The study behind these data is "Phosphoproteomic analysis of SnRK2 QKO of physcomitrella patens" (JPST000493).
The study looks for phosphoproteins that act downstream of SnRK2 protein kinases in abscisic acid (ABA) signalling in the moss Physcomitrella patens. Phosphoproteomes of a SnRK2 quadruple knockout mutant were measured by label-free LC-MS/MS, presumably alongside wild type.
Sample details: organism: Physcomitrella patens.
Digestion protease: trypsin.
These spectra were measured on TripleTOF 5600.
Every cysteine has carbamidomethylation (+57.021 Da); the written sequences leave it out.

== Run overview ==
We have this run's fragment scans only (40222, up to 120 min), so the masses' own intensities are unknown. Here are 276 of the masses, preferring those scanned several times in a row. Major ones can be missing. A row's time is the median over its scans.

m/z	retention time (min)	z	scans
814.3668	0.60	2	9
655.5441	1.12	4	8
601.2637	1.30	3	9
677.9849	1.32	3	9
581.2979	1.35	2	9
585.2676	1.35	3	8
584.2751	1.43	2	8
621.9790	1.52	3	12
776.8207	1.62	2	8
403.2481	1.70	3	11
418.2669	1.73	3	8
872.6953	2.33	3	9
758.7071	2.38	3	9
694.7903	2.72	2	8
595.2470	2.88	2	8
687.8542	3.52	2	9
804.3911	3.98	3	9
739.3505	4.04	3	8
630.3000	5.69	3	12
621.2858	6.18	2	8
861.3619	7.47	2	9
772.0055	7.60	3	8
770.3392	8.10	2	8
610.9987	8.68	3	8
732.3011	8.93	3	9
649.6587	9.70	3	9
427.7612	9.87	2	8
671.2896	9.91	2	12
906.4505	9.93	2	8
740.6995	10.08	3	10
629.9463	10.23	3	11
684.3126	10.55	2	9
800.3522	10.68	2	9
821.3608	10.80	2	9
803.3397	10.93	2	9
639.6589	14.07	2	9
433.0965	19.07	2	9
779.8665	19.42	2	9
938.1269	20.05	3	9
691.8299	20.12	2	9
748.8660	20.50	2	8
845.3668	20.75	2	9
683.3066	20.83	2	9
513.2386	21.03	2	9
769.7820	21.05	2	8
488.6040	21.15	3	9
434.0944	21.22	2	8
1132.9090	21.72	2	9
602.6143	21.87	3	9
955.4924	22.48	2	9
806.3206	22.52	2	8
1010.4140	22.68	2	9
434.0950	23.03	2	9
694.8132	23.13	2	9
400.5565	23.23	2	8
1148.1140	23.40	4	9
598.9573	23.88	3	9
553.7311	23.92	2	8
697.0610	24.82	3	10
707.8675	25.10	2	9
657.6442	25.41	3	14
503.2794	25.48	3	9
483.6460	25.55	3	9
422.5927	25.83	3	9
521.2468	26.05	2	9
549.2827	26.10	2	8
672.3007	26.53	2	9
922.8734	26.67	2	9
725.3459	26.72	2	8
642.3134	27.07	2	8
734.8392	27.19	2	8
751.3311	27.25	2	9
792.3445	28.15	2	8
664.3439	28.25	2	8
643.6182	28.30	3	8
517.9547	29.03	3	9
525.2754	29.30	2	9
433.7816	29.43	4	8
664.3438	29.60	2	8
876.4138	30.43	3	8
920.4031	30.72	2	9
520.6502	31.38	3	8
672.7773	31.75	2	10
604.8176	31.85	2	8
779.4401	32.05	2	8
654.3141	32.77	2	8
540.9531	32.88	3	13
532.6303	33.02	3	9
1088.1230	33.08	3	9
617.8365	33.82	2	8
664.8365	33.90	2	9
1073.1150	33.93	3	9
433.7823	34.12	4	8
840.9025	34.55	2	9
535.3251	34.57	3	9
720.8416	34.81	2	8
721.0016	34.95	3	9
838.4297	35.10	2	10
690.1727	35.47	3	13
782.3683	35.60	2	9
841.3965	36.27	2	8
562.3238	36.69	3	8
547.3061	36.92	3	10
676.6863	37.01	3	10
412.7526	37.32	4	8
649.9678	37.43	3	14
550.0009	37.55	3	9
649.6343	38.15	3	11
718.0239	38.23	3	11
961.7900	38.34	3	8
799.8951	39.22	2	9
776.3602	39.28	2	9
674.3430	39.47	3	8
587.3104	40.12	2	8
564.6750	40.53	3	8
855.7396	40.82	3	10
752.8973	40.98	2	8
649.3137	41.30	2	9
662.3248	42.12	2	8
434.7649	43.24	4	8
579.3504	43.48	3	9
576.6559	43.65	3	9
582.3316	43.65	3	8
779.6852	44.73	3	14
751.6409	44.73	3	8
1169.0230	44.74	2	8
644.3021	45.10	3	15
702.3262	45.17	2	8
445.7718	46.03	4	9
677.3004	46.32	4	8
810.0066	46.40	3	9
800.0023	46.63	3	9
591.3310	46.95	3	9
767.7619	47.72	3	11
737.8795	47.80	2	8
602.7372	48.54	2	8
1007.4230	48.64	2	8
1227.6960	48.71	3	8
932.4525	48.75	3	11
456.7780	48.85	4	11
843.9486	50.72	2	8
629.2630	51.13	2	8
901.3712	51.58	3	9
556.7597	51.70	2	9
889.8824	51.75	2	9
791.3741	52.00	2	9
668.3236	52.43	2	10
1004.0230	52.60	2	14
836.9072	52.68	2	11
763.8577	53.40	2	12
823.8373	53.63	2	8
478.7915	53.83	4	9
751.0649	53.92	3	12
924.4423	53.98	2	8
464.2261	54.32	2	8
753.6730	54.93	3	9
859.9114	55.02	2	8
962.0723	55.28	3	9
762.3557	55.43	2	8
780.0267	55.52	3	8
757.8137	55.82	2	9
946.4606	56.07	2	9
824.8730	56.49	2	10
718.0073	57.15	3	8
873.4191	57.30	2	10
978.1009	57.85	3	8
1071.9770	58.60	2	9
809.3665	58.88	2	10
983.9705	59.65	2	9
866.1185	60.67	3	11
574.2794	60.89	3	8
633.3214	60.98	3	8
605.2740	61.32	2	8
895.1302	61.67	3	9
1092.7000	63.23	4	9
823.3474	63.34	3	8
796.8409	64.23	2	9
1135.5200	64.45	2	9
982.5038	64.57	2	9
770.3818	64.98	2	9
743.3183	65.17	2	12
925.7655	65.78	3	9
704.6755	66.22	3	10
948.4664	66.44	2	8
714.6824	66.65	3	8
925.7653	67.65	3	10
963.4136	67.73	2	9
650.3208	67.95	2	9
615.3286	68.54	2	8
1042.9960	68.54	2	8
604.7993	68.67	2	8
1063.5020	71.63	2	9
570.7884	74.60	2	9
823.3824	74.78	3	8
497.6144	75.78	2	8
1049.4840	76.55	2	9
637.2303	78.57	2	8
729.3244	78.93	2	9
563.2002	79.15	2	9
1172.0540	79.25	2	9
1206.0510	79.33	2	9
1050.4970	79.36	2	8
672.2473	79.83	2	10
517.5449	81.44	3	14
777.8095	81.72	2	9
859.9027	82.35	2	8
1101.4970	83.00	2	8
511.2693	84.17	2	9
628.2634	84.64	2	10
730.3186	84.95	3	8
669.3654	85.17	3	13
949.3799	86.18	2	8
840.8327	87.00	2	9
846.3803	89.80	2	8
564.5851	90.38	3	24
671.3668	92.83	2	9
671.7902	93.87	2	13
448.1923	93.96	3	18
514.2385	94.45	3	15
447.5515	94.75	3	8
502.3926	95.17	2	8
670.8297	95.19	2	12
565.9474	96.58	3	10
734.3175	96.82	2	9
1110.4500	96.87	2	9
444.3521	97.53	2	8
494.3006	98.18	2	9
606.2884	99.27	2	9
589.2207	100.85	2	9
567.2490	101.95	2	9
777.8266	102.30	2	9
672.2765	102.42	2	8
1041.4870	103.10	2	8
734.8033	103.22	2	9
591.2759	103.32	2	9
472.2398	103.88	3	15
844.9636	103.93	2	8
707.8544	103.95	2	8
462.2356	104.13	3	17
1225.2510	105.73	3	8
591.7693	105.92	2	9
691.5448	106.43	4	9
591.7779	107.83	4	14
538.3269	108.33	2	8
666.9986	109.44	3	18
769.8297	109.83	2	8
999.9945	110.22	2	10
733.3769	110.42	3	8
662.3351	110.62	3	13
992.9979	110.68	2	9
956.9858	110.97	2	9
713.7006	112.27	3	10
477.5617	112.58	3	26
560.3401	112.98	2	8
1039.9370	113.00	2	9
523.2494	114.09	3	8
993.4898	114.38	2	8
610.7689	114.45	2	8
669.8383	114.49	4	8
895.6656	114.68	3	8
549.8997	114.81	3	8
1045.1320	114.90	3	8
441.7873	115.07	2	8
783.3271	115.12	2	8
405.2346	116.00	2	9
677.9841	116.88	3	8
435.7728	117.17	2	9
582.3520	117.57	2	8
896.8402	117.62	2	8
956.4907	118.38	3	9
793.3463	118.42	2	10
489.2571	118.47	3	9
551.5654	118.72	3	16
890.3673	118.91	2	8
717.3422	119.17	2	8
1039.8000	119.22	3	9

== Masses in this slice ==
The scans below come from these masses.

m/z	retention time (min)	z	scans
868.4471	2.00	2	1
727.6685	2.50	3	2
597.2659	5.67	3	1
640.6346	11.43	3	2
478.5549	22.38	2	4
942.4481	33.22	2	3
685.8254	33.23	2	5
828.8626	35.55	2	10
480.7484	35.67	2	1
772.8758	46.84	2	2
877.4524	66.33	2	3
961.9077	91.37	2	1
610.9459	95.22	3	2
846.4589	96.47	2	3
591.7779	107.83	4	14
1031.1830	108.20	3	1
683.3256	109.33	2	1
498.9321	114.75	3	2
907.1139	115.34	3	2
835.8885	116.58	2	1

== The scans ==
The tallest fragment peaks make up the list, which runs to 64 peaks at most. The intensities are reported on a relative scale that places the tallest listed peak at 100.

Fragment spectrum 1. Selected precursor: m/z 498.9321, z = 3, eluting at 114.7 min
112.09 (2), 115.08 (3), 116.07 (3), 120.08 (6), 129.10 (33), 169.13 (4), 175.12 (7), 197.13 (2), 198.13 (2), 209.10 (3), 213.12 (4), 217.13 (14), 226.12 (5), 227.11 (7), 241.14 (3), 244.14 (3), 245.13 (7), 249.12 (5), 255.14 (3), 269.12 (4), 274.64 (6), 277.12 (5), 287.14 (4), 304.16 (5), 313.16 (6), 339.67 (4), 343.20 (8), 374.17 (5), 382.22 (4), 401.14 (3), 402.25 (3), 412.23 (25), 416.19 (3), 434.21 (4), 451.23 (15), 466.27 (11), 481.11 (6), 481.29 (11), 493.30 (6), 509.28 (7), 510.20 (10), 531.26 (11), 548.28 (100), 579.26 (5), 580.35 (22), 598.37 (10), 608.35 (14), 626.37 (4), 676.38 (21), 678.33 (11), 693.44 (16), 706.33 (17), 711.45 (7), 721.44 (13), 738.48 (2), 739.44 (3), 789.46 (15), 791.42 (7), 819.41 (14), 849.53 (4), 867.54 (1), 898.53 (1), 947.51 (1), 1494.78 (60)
Interpreted peaks: 175.12 [y1], 304.16 [y2], 451.23 [y3], 226.12 [y3 2+], 548.28 [y4], 274.64 [y4 2+], 676.38 [y5], 789.46 [y6], 493.30 [y8 2+], 343.20 [b3], 510.20 [b4], 706.33 [b6], 819.41 [b7], 947.51 [b8], 287.14 [y2-NH3], 434.21 [y3-NH3], 531.26 [y4-NH3], 412.23 [b4-H3PO4], 509.28 [b5-H3PO4], 255.14 [b5-H3PO4 2+], 608.35 [b6-H3PO4], 721.44 [b7-H3PO4], 849.53 [b8-H3PO4], 678.33 [a6], 791.42 [a7], 466.27 [precursor-H3PO4 3+], 1494.78 [precursor], 244.14 [int. SR], 245.13 [int. PF], 249.12 [int. FE-CO], 277.12 [int. FE], 374.17 [int. PFE], 112.09 [immonium R-NH3], 120.08 [immonium F]
Interpretation: VSRS(+79.97)PVIKPFER (prob. 95%)

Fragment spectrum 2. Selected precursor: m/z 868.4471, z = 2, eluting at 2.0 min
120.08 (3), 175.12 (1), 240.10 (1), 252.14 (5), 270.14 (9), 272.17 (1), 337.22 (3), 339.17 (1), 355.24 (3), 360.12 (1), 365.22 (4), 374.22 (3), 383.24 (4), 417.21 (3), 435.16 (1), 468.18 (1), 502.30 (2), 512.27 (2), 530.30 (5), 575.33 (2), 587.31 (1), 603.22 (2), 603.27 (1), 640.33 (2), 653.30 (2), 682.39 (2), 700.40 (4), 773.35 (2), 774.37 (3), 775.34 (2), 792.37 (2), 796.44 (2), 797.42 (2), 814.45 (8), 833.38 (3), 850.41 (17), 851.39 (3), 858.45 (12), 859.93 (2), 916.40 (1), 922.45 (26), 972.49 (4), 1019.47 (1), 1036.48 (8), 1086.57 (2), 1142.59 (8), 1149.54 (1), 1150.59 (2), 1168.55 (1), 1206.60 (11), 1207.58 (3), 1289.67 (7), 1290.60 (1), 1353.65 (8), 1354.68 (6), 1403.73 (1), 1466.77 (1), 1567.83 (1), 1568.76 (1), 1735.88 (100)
Interpreted peaks: 922.45 [y8], 1036.48 [y9], 1206.60 [y11], 1353.65 [y12], 1466.77 [y13], 270.14 [b3], 383.24 [b4], 530.30 [b5], 587.31 [b6], 700.40 [b7], 814.45 [b8], 575.33 [y5-CH4SO], 858.45 [y8-CH4SO], 972.49 [y9-CH4SO], 1019.47 [y9-NH3], 1142.59 [y11-CH4SO], 252.14 [b3-H2O], 365.22 [b4-H2O], 682.39 [b7-H2O], 796.44 [b8-H2O], 797.42 [b8-NH3], 1150.59 [b12-H2O], 355.24 [a4], 502.30 [a5], 859.93 [precursor-NH3 2+], 1735.88 [precursor], 120.08 [immonium F]
Interpretation: PATIFGLNPGEAFM(+15.99)VR (prob. 80%); else PATIFGLNP(+15.99)GEAFMVR (prob. 5%)
The site of the modification is ambiguous.

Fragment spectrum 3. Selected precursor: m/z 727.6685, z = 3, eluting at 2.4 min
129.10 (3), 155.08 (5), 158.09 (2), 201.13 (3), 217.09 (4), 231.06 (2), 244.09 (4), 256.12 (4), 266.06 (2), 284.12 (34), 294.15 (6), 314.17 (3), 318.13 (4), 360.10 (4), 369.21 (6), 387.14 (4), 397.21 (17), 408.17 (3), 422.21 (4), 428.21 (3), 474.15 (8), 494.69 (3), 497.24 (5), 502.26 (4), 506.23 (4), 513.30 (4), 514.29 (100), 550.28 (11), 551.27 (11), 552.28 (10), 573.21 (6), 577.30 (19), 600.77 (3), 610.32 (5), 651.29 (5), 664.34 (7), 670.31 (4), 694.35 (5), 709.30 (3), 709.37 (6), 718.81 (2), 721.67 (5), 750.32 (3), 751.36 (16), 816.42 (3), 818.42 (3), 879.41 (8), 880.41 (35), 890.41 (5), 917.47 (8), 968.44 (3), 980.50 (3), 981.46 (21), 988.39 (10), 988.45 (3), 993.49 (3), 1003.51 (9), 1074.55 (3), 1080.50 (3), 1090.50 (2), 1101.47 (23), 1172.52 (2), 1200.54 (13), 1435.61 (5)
Interpreted peaks: 294.15 [y2], 577.30 [y5], 664.34 [y6], 751.36 [y7], 880.41 [y8], 981.46 [y9], 1080.50 [y10], 988.39 [b10], 494.69 [b10 2+], 1101.47 [b11], 1200.54 [b12], 600.77 [b12 2+], 651.29 [b13 2+], 129.10 [y1-H2O], 513.30 [y5-CH4SO], 890.41 [b10-H3PO4], 1003.51 [b11-H3PO4], 502.26 [b11-H3PO4 2+], 750.32 [b15-H2O 2+], 721.67 [precursor-H2O 3+]
Interpretation: NAGSTHPT(+79.97)AALVTESSPSVM(+15.99)K (prob. 35%); else NAGST(+79.97)HPTAALVTESSPSVM(+15.99)K (prob. 30%); else NAGS(+79.97)THPTAALVTESSPSVM(+15.99)K (prob. 25%)
The site of the modification is ambiguous.
Probably co-isolated: DDENVNSQPFMR [z=2] - 360.10 [b3], 474.15 [b4], 573.21 [b5], 879.41 [y7]

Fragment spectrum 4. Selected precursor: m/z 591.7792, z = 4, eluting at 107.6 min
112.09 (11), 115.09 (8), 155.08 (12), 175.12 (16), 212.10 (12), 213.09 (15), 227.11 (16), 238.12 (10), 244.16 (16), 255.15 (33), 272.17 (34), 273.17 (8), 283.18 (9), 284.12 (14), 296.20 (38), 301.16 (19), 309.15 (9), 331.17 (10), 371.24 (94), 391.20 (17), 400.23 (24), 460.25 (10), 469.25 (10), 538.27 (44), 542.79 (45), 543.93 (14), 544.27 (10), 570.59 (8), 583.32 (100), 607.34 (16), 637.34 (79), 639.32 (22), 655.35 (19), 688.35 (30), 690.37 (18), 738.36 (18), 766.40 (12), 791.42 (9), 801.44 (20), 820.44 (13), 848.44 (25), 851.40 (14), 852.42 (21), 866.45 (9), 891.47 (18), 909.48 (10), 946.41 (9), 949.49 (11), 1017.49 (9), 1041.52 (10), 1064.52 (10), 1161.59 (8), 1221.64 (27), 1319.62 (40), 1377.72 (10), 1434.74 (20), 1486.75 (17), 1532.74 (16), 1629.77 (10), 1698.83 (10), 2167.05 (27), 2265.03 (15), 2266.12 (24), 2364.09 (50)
Interpreted peaks: 175.12 [y1], 272.17 [y2], 371.24 [y3], 583.32 [y5], 909.48 [y8], 1319.62 [y11], 738.36 [y13 2+], 1532.74 [y14], 1629.77 [y15], 543.93 [y15 3+], 2265.03 [y21], 400.23 [b4], 946.41 [b10], 255.15 [y2-NH3], 469.25 [y4-NH3], 891.47 [y8-H2O], 1221.64 [y11-H3PO4], 1377.72 [y13-H3PO4], 1434.74 [y14-H3PO4], 766.40 [y15-H3PO4 2+], 2167.05 [y21-H3PO4], 637.34 [b7-H3PO4], 791.42 [b9-H3PO4], 848.44 [b10-H3PO4], 2364.09 [precursor], 155.08 [int. PG], 212.10 [int. PGG], 301.16 [int. GSR]
Interpretation: VGSRPGT(+79.97)PGGVSS(+79.97)RPQTPDVPR (prob. 45%); else VGSRPGT(+79.97)PGGVSSRPQT(+79.97)PDVPR (prob. 25%); else VGSRPGT(+79.97)PGGVS(+79.97)SRPQTPDVPR (prob. 25%)
The site of the modification is ambiguous.

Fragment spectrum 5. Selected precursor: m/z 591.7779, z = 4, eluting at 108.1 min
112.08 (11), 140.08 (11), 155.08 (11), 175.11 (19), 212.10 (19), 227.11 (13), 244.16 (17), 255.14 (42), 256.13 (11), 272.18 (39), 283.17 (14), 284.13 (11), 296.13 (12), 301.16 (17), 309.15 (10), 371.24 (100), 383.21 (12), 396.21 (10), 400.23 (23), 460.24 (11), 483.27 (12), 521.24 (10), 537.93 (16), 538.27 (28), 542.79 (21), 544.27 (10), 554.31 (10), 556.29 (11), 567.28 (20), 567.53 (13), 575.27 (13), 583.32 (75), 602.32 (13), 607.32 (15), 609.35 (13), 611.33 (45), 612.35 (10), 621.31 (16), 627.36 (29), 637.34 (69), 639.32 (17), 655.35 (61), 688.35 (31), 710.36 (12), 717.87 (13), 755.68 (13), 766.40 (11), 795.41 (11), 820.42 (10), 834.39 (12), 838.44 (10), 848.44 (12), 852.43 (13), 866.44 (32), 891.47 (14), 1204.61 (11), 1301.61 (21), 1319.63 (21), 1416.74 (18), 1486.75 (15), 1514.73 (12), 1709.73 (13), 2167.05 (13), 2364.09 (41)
Interpreted peaks: 272.18 [y2], 371.24 [y3], 583.32 [y5], 1319.63 [y11], 755.68 [y21 3+], 400.23 [b4], 554.31 [b6], 255.14 [y2-NH3], 891.47 [y8-H3PO4], 1301.61 [y11-H2O], 611.33 [y11-H3PO4 2+], 1514.73 [y14-H2O], 717.87 [y14-H3PO4 2+], 766.40 [y15-H3PO4 2+], 2167.05 [y21-H3PO4], 383.21 [b4-NH3], 637.34 [b7-H3PO4], 396.21 [b9-H3PO4 2+], 848.44 [b10-H3PO4], 567.28 [precursor-H3PO4 4+], 2364.09 [precursor], 212.10 [int. PGG], 301.16 [int. GSR], 567.53 [precursor-H3PO4 4+ iso1]
Interpretation: VGSRPGT(+79.97)PGGVSSRPQT(+79.97)PDVPR (prob. 70%); else VGSRPGT(+79.97)PGGVSS(+79.97)RPQTPDVPR (prob. 15%); else VGSRPGT(+79.97)PGGVS(+79.97)SRPQTPDVPR (prob. 5%)
The site of the modification is ambiguous.

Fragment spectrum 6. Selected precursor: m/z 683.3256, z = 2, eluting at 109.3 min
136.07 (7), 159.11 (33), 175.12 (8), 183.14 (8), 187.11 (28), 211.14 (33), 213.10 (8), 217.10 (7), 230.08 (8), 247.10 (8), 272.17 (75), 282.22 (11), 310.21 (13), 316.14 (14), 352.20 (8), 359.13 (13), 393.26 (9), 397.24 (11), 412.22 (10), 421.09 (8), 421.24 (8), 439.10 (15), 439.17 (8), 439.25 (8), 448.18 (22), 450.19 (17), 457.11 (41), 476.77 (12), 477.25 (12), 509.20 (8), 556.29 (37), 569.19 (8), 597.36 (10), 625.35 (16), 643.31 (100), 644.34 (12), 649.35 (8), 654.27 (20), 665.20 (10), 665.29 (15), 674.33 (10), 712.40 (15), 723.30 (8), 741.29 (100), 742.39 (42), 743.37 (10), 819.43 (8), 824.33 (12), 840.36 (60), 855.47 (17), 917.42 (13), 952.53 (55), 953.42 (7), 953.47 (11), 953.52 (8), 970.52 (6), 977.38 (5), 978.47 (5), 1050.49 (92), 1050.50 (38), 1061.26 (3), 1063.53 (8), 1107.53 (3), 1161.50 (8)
Interpreted peaks: 175.12 [y1], 272.17 [y2], 439.17 [y3], 654.27 [y6], 741.29 [y7], 840.36 [y8], 1050.50 [y10], 187.11 [b2], 316.14 [b3], 625.35 [b6], 712.40 [b7], 412.22 [y4-H3PO4], 556.29 [y6-H3PO4], 643.31 [y7-H3PO4], 742.39 [y8-H3PO4], 855.47 [y9-H3PO4], 952.53 [y10-H3PO4], 476.77 [y10-H3PO4 2+], 159.11 [a2], 597.36 [a6], 674.33 [precursor-H2O 2+], 211.14 [int. PL], 310.21 [int. PLV], 397.24 [int. PLVS], 439.25 [int. VEPL]
Interpretation: SVEPLVSGSAS(+79.97)PR (prob. 98%)

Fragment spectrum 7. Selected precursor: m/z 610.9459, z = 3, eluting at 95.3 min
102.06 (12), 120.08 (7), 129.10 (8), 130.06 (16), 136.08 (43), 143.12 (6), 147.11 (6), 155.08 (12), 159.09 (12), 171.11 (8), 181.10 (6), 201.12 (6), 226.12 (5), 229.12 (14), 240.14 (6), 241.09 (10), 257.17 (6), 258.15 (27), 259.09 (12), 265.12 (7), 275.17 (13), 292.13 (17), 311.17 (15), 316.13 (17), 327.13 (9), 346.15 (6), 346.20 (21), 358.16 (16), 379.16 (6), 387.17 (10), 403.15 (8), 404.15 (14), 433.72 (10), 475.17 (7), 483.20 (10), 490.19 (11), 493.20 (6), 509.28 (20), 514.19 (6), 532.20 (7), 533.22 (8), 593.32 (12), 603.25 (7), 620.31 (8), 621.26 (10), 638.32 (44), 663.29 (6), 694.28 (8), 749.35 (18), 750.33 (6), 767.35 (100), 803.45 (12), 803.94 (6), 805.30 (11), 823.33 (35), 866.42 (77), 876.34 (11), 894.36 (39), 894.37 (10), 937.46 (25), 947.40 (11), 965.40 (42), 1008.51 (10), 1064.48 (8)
Interpreted peaks: 147.11 [y1], 275.17 [y2], 346.20 [y3], 509.28 [y4], 638.32 [y5], 767.35 [y6], 866.42 [y7], 433.72 [y7 2+], 937.46 [y8], 1008.51 [y9], 292.13 [b2], 379.16 [b3], 694.28 [b5], 823.33 [b6], 894.36 [b7], 965.40 [b8], 1064.48 [b9], 258.15 [y2-NH3], 620.31 [y5-H2O], 749.35 [y6-H2O], 750.33 [y6-NH3], 490.19 [b4-H2O], 805.30 [b6-H2O], 876.34 [b7-H2O], 947.40 [b8-H2O], 358.16 [int. VEE], 532.20 [int. SEWE], 102.06 [immonium E], 136.08 [immonium Y], 159.09 [immonium W]
Interpretation: YQSEWEAAVEEYAQK (prob. 99%)

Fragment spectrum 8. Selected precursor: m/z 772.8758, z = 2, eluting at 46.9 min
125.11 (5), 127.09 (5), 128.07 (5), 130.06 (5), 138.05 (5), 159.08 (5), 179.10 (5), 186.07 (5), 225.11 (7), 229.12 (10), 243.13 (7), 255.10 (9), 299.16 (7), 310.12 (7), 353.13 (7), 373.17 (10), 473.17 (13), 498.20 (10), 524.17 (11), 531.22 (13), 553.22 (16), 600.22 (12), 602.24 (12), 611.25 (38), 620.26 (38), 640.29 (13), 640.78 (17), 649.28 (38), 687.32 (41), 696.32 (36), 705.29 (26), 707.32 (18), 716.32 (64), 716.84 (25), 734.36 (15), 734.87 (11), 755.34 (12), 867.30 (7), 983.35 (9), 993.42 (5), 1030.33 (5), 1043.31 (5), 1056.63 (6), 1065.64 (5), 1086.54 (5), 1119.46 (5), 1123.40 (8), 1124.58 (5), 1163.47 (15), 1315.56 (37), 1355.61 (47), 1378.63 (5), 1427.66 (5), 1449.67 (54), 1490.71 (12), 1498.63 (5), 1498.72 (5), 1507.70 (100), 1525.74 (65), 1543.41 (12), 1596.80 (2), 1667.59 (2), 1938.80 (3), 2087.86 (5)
Interpreted peaks: none
Interpretation: not identified

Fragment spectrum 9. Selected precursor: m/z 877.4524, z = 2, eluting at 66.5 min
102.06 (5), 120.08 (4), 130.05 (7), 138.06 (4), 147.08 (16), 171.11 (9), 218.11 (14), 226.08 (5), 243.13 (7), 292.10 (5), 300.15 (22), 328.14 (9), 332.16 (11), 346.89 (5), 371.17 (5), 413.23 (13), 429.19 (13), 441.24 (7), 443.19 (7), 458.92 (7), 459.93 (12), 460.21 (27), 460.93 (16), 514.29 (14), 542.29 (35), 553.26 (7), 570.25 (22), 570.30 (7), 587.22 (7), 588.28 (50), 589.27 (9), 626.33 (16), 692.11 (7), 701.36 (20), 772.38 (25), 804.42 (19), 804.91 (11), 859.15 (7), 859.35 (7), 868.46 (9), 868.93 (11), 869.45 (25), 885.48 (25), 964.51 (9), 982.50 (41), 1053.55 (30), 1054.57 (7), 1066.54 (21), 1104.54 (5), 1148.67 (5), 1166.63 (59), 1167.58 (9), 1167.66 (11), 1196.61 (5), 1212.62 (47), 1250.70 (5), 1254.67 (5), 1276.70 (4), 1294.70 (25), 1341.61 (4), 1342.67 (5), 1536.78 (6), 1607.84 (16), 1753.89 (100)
Interpreted peaks: 147.08 [y1], 218.11 [y2], 332.16 [y3], 460.21 [y4], 588.28 [y5], 701.36 [y6], 885.48 [y8], 1212.62 [y11], 171.11 [b2], 300.15 [b3], 413.23 [b4], 542.29 [b5], 982.50 [b9], 1053.55 [b10], 1166.63 [b11], 1294.70 [b12], 1536.78 [b14], 1607.84 [b15], 443.19 [y4-NH3], 964.51 [b9-H2O], 1276.70 [b12-H2O], 514.29 [a5], 868.46 [precursor-H2O 2+], 868.93 [precursor-NH3 2+], 1753.89 [precursor], 243.13 [int. EL]
Interpretation: IGELEPTELAIQQNAQ (prob. 99%)

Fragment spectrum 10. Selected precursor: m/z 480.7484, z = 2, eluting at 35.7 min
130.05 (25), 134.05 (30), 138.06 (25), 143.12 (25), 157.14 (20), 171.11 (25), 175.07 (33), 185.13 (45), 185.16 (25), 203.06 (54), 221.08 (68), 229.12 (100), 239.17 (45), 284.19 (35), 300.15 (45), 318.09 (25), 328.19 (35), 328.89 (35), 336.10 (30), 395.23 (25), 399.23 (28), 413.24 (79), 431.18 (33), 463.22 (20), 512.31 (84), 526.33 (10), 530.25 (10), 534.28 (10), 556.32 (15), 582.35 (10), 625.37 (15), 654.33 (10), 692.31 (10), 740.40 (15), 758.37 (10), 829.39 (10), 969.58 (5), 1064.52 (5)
Interpreted peaks: 134.05 [y1], 221.08 [y2], 336.10 [y3], 185.13 [b2], 413.24 [b4], 512.31 [b5], 203.06 [y2-H2O], 318.09 [y3-H2O], 431.18 [y4-H2O], 530.25 [y5-H2O], 829.39 [y8-H2O], 395.23 [b4-H2O], 157.14 [a2], 229.12 [int. VE], 300.15 [int. AVE], 328.19 [int. VEV], 399.23 [int. AVEV]
Interpretation: LAVEVLDSD (prob. 99%)

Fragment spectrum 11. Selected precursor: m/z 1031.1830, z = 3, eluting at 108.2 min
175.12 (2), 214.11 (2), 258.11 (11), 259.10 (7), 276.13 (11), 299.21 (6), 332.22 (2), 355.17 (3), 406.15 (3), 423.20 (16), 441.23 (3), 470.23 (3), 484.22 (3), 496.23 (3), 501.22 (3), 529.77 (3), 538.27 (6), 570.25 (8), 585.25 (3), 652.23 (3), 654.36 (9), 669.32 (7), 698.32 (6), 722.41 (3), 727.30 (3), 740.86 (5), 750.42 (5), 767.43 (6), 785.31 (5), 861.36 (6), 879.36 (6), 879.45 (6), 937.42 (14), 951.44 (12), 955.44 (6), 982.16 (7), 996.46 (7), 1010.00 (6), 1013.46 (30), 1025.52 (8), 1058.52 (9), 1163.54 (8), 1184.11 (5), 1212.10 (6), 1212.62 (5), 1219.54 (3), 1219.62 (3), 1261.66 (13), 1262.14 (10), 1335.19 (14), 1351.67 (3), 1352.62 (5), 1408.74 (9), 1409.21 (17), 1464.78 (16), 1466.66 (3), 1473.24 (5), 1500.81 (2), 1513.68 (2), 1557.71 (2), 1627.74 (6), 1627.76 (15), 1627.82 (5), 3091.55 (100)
Interpreted peaks: 423.20 [y3], 570.25 [y4], 669.32 [y5], 879.45 [y7], 1627.76 [y13], 1219.62 [y20 2+], 654.36 [b7], 767.43 [b8], 1351.67 [b13], 1464.78 [b14], 1212.10 [b22 2+], 1261.66 [b23 2+], 1335.19 [b24 2+], 1408.74 [b25 2+], 258.11 [y2-H2O], 1513.68 [y12-NH3], 538.27 [b6-NH3], 750.42 [b8-NH3], 1025.52 [precursor-NH3 3+], 3091.55 [precursor], 470.23 [int. PDKE], 585.25 [int. PDKED]
Interpretation: VGGINNVLPDKEDIPEQEQHPLVFFQE (prob. 90%)

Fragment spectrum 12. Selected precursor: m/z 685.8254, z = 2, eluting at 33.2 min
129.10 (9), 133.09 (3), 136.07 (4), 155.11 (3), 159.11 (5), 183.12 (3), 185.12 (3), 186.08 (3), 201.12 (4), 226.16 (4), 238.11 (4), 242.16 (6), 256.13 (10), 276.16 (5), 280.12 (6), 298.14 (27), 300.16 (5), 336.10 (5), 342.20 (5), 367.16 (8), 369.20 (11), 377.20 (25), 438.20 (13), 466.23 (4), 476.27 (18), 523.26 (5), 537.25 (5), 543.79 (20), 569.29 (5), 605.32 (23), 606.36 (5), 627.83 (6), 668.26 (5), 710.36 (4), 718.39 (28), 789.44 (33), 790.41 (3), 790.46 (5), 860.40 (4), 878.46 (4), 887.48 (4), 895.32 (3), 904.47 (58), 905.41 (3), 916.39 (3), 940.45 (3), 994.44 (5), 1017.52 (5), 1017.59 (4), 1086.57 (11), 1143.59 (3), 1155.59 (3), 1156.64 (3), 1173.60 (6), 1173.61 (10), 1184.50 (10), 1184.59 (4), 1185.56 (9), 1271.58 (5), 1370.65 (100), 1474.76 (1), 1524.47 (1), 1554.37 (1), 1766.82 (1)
Interpreted peaks: 276.16 [y2], 377.20 [y3], 476.27 [y4], 605.32 [y5], 718.39 [y6], 789.44 [y7], 904.47 [y8], 1271.58 [y11], 994.44 [b9], 129.10 [y1-H2O], 1086.57 [y10-H3PO4], 543.79 [y10-H3PO4 2+], 1173.60 [y11-H3PO4], 256.13 [b3-H3PO4], 336.10 [b3-H2O], 159.11 [a2], 1370.65 [precursor], 342.20 [int. LEV]
Interpretation: VSS(+79.97)LDALEVTEK (prob. 85%); else VS(+79.97)SLDALEVTEK (prob. 10%)
The site of the modification is ambiguous.

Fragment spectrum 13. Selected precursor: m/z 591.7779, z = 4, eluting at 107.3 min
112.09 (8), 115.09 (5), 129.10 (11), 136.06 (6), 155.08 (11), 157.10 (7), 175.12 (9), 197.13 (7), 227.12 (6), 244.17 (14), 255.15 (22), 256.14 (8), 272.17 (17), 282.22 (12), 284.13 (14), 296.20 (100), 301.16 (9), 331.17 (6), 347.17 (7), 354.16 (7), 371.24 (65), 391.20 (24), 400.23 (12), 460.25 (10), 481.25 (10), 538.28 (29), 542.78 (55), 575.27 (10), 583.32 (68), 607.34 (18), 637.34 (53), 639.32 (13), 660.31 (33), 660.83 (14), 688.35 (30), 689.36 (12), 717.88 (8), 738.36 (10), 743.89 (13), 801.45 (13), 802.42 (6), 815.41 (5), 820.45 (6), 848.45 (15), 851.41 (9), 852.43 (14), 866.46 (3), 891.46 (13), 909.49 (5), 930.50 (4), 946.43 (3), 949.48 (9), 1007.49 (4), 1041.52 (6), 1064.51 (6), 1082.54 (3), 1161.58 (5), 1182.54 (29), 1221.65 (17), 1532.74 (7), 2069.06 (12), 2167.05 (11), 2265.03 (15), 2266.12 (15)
Interpreted peaks: 175.12 [y1], 272.17 [y2], 371.24 [y3], 583.32 [y5], 660.31 [y11 2+], 738.36 [y13 2+], 1532.74 [y14], 815.41 [y15 2+], 2265.03 [y21], 157.10 [b2], 400.23 [b4], 946.43 [b10], 255.15 [y2-NH3], 891.46 [y8-H3PO4], 1221.65 [y11-H3PO4], 689.36 [y13-H3PO4 2+], 717.88 [y14-H3PO4 2+], 2167.05 [y21-H3PO4], 637.34 [b7-H3PO4], 848.45 [b10-H3PO4], 129.10 [a2], 155.08 [int. PG], 197.13 [int. VP], 331.17 [int. SSR], 112.09 [immonium R-NH3]
Interpretation: VGSRPGT(+79.97)PGGVSSRPQT(+79.97)PDVPR (prob. 40%); else VGSRPGT(+79.97)PGGVSS(+79.97)RPQTPDVPR (prob. 30%); else VGSRPGT(+79.97)PGGVS(+79.97)SRPQTPDVPR (prob. 20%)
The site of the modification is ambiguous.

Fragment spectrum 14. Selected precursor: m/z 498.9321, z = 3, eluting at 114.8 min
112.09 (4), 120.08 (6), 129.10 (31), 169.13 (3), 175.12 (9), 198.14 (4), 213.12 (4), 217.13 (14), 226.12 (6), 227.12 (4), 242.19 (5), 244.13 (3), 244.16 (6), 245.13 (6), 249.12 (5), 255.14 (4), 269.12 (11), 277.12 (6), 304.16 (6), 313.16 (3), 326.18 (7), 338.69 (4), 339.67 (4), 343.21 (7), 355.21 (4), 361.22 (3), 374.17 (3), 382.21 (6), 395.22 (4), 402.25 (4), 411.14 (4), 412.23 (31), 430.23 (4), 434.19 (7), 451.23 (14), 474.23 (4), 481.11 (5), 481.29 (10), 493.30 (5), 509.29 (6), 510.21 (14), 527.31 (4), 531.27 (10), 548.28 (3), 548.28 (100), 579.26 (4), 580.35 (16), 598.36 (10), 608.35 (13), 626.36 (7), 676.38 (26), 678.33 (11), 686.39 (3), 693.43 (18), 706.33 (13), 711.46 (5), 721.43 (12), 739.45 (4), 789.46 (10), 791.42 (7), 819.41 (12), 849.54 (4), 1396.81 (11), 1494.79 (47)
The same precursor as scan 1 and at about the same time. Recurring here: scan 1's y1, y2, y3, y3 2+, y4, y5, y6 and y8 2+.
Interpreted peaks: 175.12 [y1], 304.16 [y2], 451.23 [y3], 226.12 [y3 2+], 548.28 [y4], 676.38 [y5], 338.69 [y5 2+], 789.46 [y6], 493.30 [y8 2+], 343.21 [b3], 510.21 [b4], 706.33 [b6], 819.41 [b7], 412.23 [b4-H3PO4], 608.35 [b6-H3PO4], 721.43 [b7-H3PO4], 361.22 [b7-H3PO4 2+], 849.54 [b8-H3PO4], 791.42 [a7], 1494.79 [precursor], 242.19 [int. IK], 249.12 [int. FE-CO], 277.12 [int. FE], 374.17 [int. PFE], 411.14 [int. SRS(+79.97)], 120.08 [immonium F]
Interpretation: VSRS(+79.97)PVIKPFER (prob. 95%)

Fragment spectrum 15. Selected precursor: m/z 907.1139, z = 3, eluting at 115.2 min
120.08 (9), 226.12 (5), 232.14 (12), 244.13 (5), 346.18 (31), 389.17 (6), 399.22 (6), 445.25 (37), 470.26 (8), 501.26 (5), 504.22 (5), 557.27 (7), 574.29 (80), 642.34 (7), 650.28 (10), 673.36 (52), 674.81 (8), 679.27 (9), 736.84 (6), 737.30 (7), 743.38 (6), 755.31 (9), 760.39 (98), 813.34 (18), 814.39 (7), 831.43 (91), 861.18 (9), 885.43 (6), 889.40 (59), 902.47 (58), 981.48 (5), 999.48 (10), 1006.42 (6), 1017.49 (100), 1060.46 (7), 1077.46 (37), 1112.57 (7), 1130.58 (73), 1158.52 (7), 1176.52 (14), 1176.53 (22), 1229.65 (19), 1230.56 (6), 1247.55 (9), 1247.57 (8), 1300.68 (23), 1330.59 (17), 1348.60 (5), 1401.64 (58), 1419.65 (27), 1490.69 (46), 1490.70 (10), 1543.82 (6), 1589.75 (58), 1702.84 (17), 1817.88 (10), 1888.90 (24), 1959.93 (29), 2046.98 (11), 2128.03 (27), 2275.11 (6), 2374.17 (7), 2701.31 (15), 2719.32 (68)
Interpreted peaks: 232.14 [y2], 346.18 [y3], 445.25 [y4], 574.29 [y5], 673.36 [y6], 760.39 [y7], 831.43 [y8], 902.47 [y9], 1017.49 [y10], 1130.58 [y11], 1229.65 [y12], 1300.68 [y13], 1543.82 [y16], 389.17 [b4], 650.28 [b7], 1006.42 [b10], 1077.46 [b11], 1176.53 [b12], 1247.57 [b13], 1348.60 [b14], 1419.65 [b15], 1490.69 [b16], 1589.75 [b17], 1702.84 [b18], 1817.88 [b19], 1888.90 [b20], 1959.93 [b21], 2046.98 [b22], 2275.11 [b24], 2374.17 [b25], 557.27 [y5-NH3], 743.38 [y7-NH3], 885.43 [y9-NH3], 999.48 [y10-H2O], 1112.57 [y11-H2O], 642.34 [y13-NH3 2+], 1158.52 [b12-H2O], 1330.59 [b14-H2O], 1401.64 [b15-H2O], 2128.03 [b23-H2O], 2719.32 [precursor], 226.12 [int. ATA-H2O], 244.13 [int. ATA], 399.22 [int. AVLD], 504.22 [int. FQNN], 120.08 [immonium F]
Interpretation: TASEGGFQNNAVATAAVLDAASVEVNGR (prob. 99%)

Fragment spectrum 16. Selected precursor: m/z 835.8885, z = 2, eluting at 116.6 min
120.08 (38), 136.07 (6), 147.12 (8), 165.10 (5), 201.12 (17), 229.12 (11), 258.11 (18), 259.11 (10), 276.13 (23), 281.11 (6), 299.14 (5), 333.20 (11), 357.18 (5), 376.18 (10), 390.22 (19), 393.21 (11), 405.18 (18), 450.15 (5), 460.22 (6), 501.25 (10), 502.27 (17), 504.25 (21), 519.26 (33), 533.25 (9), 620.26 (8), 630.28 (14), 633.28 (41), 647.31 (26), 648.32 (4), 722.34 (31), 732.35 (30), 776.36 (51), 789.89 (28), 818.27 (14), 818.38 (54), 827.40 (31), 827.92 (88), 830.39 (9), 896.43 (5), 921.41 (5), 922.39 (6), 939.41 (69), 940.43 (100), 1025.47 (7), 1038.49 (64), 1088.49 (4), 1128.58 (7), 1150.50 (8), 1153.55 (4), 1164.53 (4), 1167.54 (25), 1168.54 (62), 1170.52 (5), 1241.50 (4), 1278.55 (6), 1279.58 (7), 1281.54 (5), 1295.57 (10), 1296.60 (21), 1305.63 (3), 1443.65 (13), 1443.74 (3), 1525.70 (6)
Interpreted peaks: 333.20 [y2], 390.22 [y3], 519.26 [y4], 647.31 [y5], 776.36 [y6], 939.41 [y7], 1038.49 [y8], 1167.54 [y9], 1295.57 [y10], 229.12 [b2], 504.25 [b4], 633.28 [b5], 732.35 [b6], 1281.54 [b10], 501.25 [y4-H2O], 630.28 [y5-NH3], 921.41 [y7-H2O], 922.39 [y7-NH3], 1150.50 [y9-NH3], 1278.55 [y10-NH3], 201.12 [a2], 258.11 [int. QE], 276.13 [int. FQ], 405.18 [int. FQE], 120.08 [immonium F], 136.07 [immonium Y]
Interpretation: DIFQEVYEQEGWK (prob. 99%)

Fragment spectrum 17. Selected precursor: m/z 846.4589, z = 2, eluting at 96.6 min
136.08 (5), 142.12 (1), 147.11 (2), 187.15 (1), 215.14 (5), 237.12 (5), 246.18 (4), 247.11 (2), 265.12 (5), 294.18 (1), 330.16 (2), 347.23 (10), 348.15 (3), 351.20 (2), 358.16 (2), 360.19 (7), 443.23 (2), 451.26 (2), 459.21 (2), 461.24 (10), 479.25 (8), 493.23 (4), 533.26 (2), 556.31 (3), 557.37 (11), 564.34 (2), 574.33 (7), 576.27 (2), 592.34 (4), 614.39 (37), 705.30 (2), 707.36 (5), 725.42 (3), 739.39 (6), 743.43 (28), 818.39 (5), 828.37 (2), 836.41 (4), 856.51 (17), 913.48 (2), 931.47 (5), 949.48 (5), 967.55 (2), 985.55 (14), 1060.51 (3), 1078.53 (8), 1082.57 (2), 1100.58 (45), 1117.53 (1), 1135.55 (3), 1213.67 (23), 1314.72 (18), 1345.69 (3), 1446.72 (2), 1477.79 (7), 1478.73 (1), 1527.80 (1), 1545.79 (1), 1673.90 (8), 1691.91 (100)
Interpreted peaks: 147.11 [y1], 246.18 [y2], 347.23 [y3], 557.37 [y5], 614.39 [y6], 743.43 [y7], 856.51 [y8], 985.55 [y9], 1100.58 [y10], 1213.67 [y11], 1314.72 [y12], 1477.79 [y13], 739.39 [y13 2+], 215.14 [b2], 479.25 [b4], 592.34 [b5], 707.36 [b6], 836.41 [b7], 949.48 [b8], 1078.53 [b9], 1135.55 [b10], 1345.69 [b12], 1446.72 [b13], 1545.79 [b14], 725.42 [y7-H2O], 967.55 [y9-H2O], 1082.57 [y10-H2O], 360.19 [b3-H2O], 461.24 [b4-H2O], 574.33 [b5-H2O], 818.39 [b7-H2O], 931.47 [b8-H2O], 1060.51 [b9-H2O], 1117.53 [b10-H2O], 1527.80 [b14-H2O], 187.15 [a2], 451.26 [a4], 564.34 [a5], 1691.91 [precursor], 330.16 [int. TLD], 358.16 [int. LDE], 459.21 [int. TLDE], 493.23 [int. YTLD], 136.08 [immonium Y]
Interpretation: LTYTLDEIEGPLTVK (prob. 99%)

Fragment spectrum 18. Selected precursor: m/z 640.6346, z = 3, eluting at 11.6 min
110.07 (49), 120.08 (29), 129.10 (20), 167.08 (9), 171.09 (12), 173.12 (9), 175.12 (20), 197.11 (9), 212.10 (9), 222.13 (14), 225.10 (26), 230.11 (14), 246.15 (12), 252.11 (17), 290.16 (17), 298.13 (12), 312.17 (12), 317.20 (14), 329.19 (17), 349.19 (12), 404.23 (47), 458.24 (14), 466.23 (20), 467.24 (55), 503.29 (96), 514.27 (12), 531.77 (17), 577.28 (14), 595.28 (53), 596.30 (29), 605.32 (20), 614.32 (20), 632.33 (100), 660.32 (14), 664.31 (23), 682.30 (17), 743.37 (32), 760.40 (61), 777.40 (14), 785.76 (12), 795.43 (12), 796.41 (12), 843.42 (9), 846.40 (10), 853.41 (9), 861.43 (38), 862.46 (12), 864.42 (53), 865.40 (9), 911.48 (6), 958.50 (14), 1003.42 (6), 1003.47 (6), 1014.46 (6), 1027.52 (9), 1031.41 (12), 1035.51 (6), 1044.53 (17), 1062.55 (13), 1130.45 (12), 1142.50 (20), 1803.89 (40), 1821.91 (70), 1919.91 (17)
Interpreted peaks: 175.12 [y1], 246.15 [y2], 404.23 [y4], 503.29 [y5], 632.33 [y6], 760.40 [y7], 861.43 [y8], 958.50 [y9], 225.10 [b2], 466.23 [b4], 595.28 [b5], 614.32 [y6-H2O], 743.37 [y7-NH3], 843.42 [y8-H2O], 1027.52 [y10-H3PO4], 514.27 [y10-H3PO4 2+], 577.28 [b5-H2O], 664.31 [b6-H2O], 777.40 [b7-H2O], 864.42 [b8-H3PO4], 1142.50 [b10-H2O], 531.77 [b10-H3PO4 2+], 660.32 [b12-H3PO4 2+], 110.07 [immonium H]
Interpretation: HSLQESLS(+79.97)PTQEVSAAR (prob. 98%)

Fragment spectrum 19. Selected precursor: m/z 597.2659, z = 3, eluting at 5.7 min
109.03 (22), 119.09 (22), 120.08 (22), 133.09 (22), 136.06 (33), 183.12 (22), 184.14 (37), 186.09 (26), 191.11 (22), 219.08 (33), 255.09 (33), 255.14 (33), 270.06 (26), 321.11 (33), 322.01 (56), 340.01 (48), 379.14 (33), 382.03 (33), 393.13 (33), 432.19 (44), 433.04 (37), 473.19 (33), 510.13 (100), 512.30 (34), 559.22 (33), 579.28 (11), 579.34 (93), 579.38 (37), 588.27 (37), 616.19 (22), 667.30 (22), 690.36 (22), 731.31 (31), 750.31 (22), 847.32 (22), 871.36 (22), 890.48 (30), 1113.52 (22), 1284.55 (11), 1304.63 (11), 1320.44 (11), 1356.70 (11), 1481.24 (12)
Interpreted peaks: none
Interpretation: unidentified

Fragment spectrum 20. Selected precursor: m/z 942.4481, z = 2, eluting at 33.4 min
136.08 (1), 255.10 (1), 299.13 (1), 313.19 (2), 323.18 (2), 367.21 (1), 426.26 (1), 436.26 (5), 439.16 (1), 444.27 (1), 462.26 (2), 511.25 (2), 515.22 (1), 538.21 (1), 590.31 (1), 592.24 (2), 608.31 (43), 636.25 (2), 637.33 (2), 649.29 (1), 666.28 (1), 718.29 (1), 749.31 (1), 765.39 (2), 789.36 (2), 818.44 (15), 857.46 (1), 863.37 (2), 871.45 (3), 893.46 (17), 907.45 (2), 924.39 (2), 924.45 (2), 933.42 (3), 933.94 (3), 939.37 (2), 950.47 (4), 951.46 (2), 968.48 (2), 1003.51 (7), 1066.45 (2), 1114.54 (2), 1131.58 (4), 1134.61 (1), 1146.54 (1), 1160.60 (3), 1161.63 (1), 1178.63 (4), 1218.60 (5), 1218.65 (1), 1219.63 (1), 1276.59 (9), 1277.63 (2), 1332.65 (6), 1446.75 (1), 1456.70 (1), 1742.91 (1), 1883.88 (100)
Interpreted peaks: 511.25 [y5], 608.31 [y6], 818.44 [y8], 1003.51 [y10], 1131.58 [y11], 1218.60 [y12], 1332.65 [y13], 439.16 [b4], 666.28 [b6], 1066.45 [b10], 1276.59 [b12], 1114.54 [y11-NH3], 863.37 [b8-H2O], 968.48 [b10-H3PO4], 1178.63 [b12-H3PO4], 893.46 [precursor-H3PO4 2+], 933.94 [precursor-NH3 2+], 1883.88 [precursor]
Interpretation: T(+79.97)SGLLNSQGQPIPGSGYK (prob. 50%); else TS(+79.97)GLLNSQGQPIPGSGYK (prob. 40%)
The site of the modification is ambiguous.

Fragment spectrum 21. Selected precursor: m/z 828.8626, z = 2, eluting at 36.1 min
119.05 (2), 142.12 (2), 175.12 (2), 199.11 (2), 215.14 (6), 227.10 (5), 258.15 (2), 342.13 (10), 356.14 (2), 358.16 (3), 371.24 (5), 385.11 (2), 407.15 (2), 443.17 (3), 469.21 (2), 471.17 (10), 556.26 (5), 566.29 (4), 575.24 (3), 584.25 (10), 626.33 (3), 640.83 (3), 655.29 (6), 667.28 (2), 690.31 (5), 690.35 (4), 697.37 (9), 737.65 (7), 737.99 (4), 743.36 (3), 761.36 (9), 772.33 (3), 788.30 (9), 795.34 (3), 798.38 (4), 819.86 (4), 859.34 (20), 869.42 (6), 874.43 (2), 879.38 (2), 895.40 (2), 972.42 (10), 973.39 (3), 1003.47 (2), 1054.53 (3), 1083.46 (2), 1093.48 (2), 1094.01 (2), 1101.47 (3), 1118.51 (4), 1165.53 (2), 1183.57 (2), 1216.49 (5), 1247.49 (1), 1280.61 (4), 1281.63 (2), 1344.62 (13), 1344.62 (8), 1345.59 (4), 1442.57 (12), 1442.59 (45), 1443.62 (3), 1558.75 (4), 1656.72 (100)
Interpreted peaks: 175.12 [y1], 356.14 [y2], 584.25 [y4], 788.30 [y6], 859.34 [y7], 972.42 [y8], 1101.47 [y9], 1216.49 [y10], 1442.59 [y12], 772.33 [y13 2+], 215.14 [b2], 556.26 [b5], 798.38 [b7], 869.42 [b8], 371.24 [y3-H3PO4], 690.31 [y6-H3PO4], 761.36 [y7-H3PO4], 795.34 [y7-CH4SO], 874.43 [y8-H3PO4], 1003.47 [y9-H3PO4], 1083.46 [y9-H2O], 1118.51 [y10-H3PO4], 1344.62 [y12-H3PO4], 667.28 [b6-H2O], 819.86 [precursor-H2O 2+], 1656.72 [precursor], 199.11 [int. TP], 227.10 [int. PE], 342.13 [int. PED], 358.16 [int. DEI]
Interpretation: ITPEDEIAGM(+15.99)DLT(+79.97)R (prob. 99%)

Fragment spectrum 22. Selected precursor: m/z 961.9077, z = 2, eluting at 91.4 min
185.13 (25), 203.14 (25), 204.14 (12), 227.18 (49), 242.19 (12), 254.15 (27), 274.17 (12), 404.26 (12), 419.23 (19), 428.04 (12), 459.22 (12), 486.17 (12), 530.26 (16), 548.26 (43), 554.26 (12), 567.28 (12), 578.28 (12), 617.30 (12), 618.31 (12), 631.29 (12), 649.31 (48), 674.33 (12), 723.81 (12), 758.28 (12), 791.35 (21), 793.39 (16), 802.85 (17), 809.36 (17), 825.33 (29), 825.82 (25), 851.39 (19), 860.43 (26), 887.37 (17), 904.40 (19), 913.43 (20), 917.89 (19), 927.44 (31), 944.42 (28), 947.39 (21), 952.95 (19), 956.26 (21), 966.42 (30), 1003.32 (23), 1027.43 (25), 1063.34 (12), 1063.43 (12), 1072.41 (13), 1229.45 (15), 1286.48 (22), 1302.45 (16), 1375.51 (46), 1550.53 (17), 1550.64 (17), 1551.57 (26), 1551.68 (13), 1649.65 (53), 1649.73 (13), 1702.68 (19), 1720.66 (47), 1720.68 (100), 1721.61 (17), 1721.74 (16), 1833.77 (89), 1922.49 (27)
Interpreted peaks: 203.14 [y2], 860.43 [y9], 1027.43 [y10], 419.23 [b4], 548.26 [b5], 649.31 [b6], 809.36 [b7], 1649.65 [b15], 1720.68 [b16], 1833.77 [b17], 254.15 [b3-H2O], 530.26 [b5-H2O], 791.35 [b7-H2O], 1229.45 [b11-H2O], 1551.68 [b15-H3PO4], 1702.68 [b16-H2O]
Interpretation: ASLFETCSS(+79.97)PSSTDVALA (prob. 85%); else ASLFETCS(+79.97)SPSSTDVALA (prob. 5%)
The site of the modification is ambiguous.

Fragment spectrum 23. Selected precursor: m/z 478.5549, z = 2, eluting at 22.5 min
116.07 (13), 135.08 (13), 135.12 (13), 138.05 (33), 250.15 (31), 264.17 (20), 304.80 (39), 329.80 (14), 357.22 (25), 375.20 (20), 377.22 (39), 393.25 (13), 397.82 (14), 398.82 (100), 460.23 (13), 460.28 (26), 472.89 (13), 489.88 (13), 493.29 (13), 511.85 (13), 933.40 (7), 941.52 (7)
Interpreted peaks: none
Interpretation: no confident match

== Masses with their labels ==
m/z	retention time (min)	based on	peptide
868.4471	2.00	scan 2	PATIFGLNPGEAFM(+15.99)VR (site uncertain)
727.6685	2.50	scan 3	NAGSTHPT(+79.97)AALVTESSPSVM(+15.99)K (site uncertain)
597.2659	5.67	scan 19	unlabelled
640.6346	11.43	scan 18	HSLQESLS(+79.97)PTQEVSAAR
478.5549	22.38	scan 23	unlabelled
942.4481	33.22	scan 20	T(+79.97)SGLLNSQGQPIPGSGYK (site uncertain)
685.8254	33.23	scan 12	VSS(+79.97)LDALEVTEK (site uncertain)
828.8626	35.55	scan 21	ITPEDEIAGM(+15.99)DLT(+79.97)R
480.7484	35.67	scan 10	LAVEVLDSD
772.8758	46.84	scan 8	unlabelled
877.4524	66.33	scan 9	IGELEPTELAIQQNAQ
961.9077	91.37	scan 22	ASLFETCSS(+79.97)PSSTDVALA (site uncertain)
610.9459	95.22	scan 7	YQSEWEAAVEEYAQK
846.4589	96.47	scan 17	LTYTLDEIEGPLTVK
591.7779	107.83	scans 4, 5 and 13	VGSRPGT(+79.97)PGGVSSRPQT(+79.97)PDVPR (site uncertain)
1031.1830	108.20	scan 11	VGGINNVLPDKEDIPEQEQHPLVFFQE
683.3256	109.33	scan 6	SVEPLVSGSAS(+79.97)PR
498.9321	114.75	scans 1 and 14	VSRS(+79.97)PVIKPFER
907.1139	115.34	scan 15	TASEGGFQNNAVATAAVLDAASVEVNGR
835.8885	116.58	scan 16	DIFQEVYEQEGWK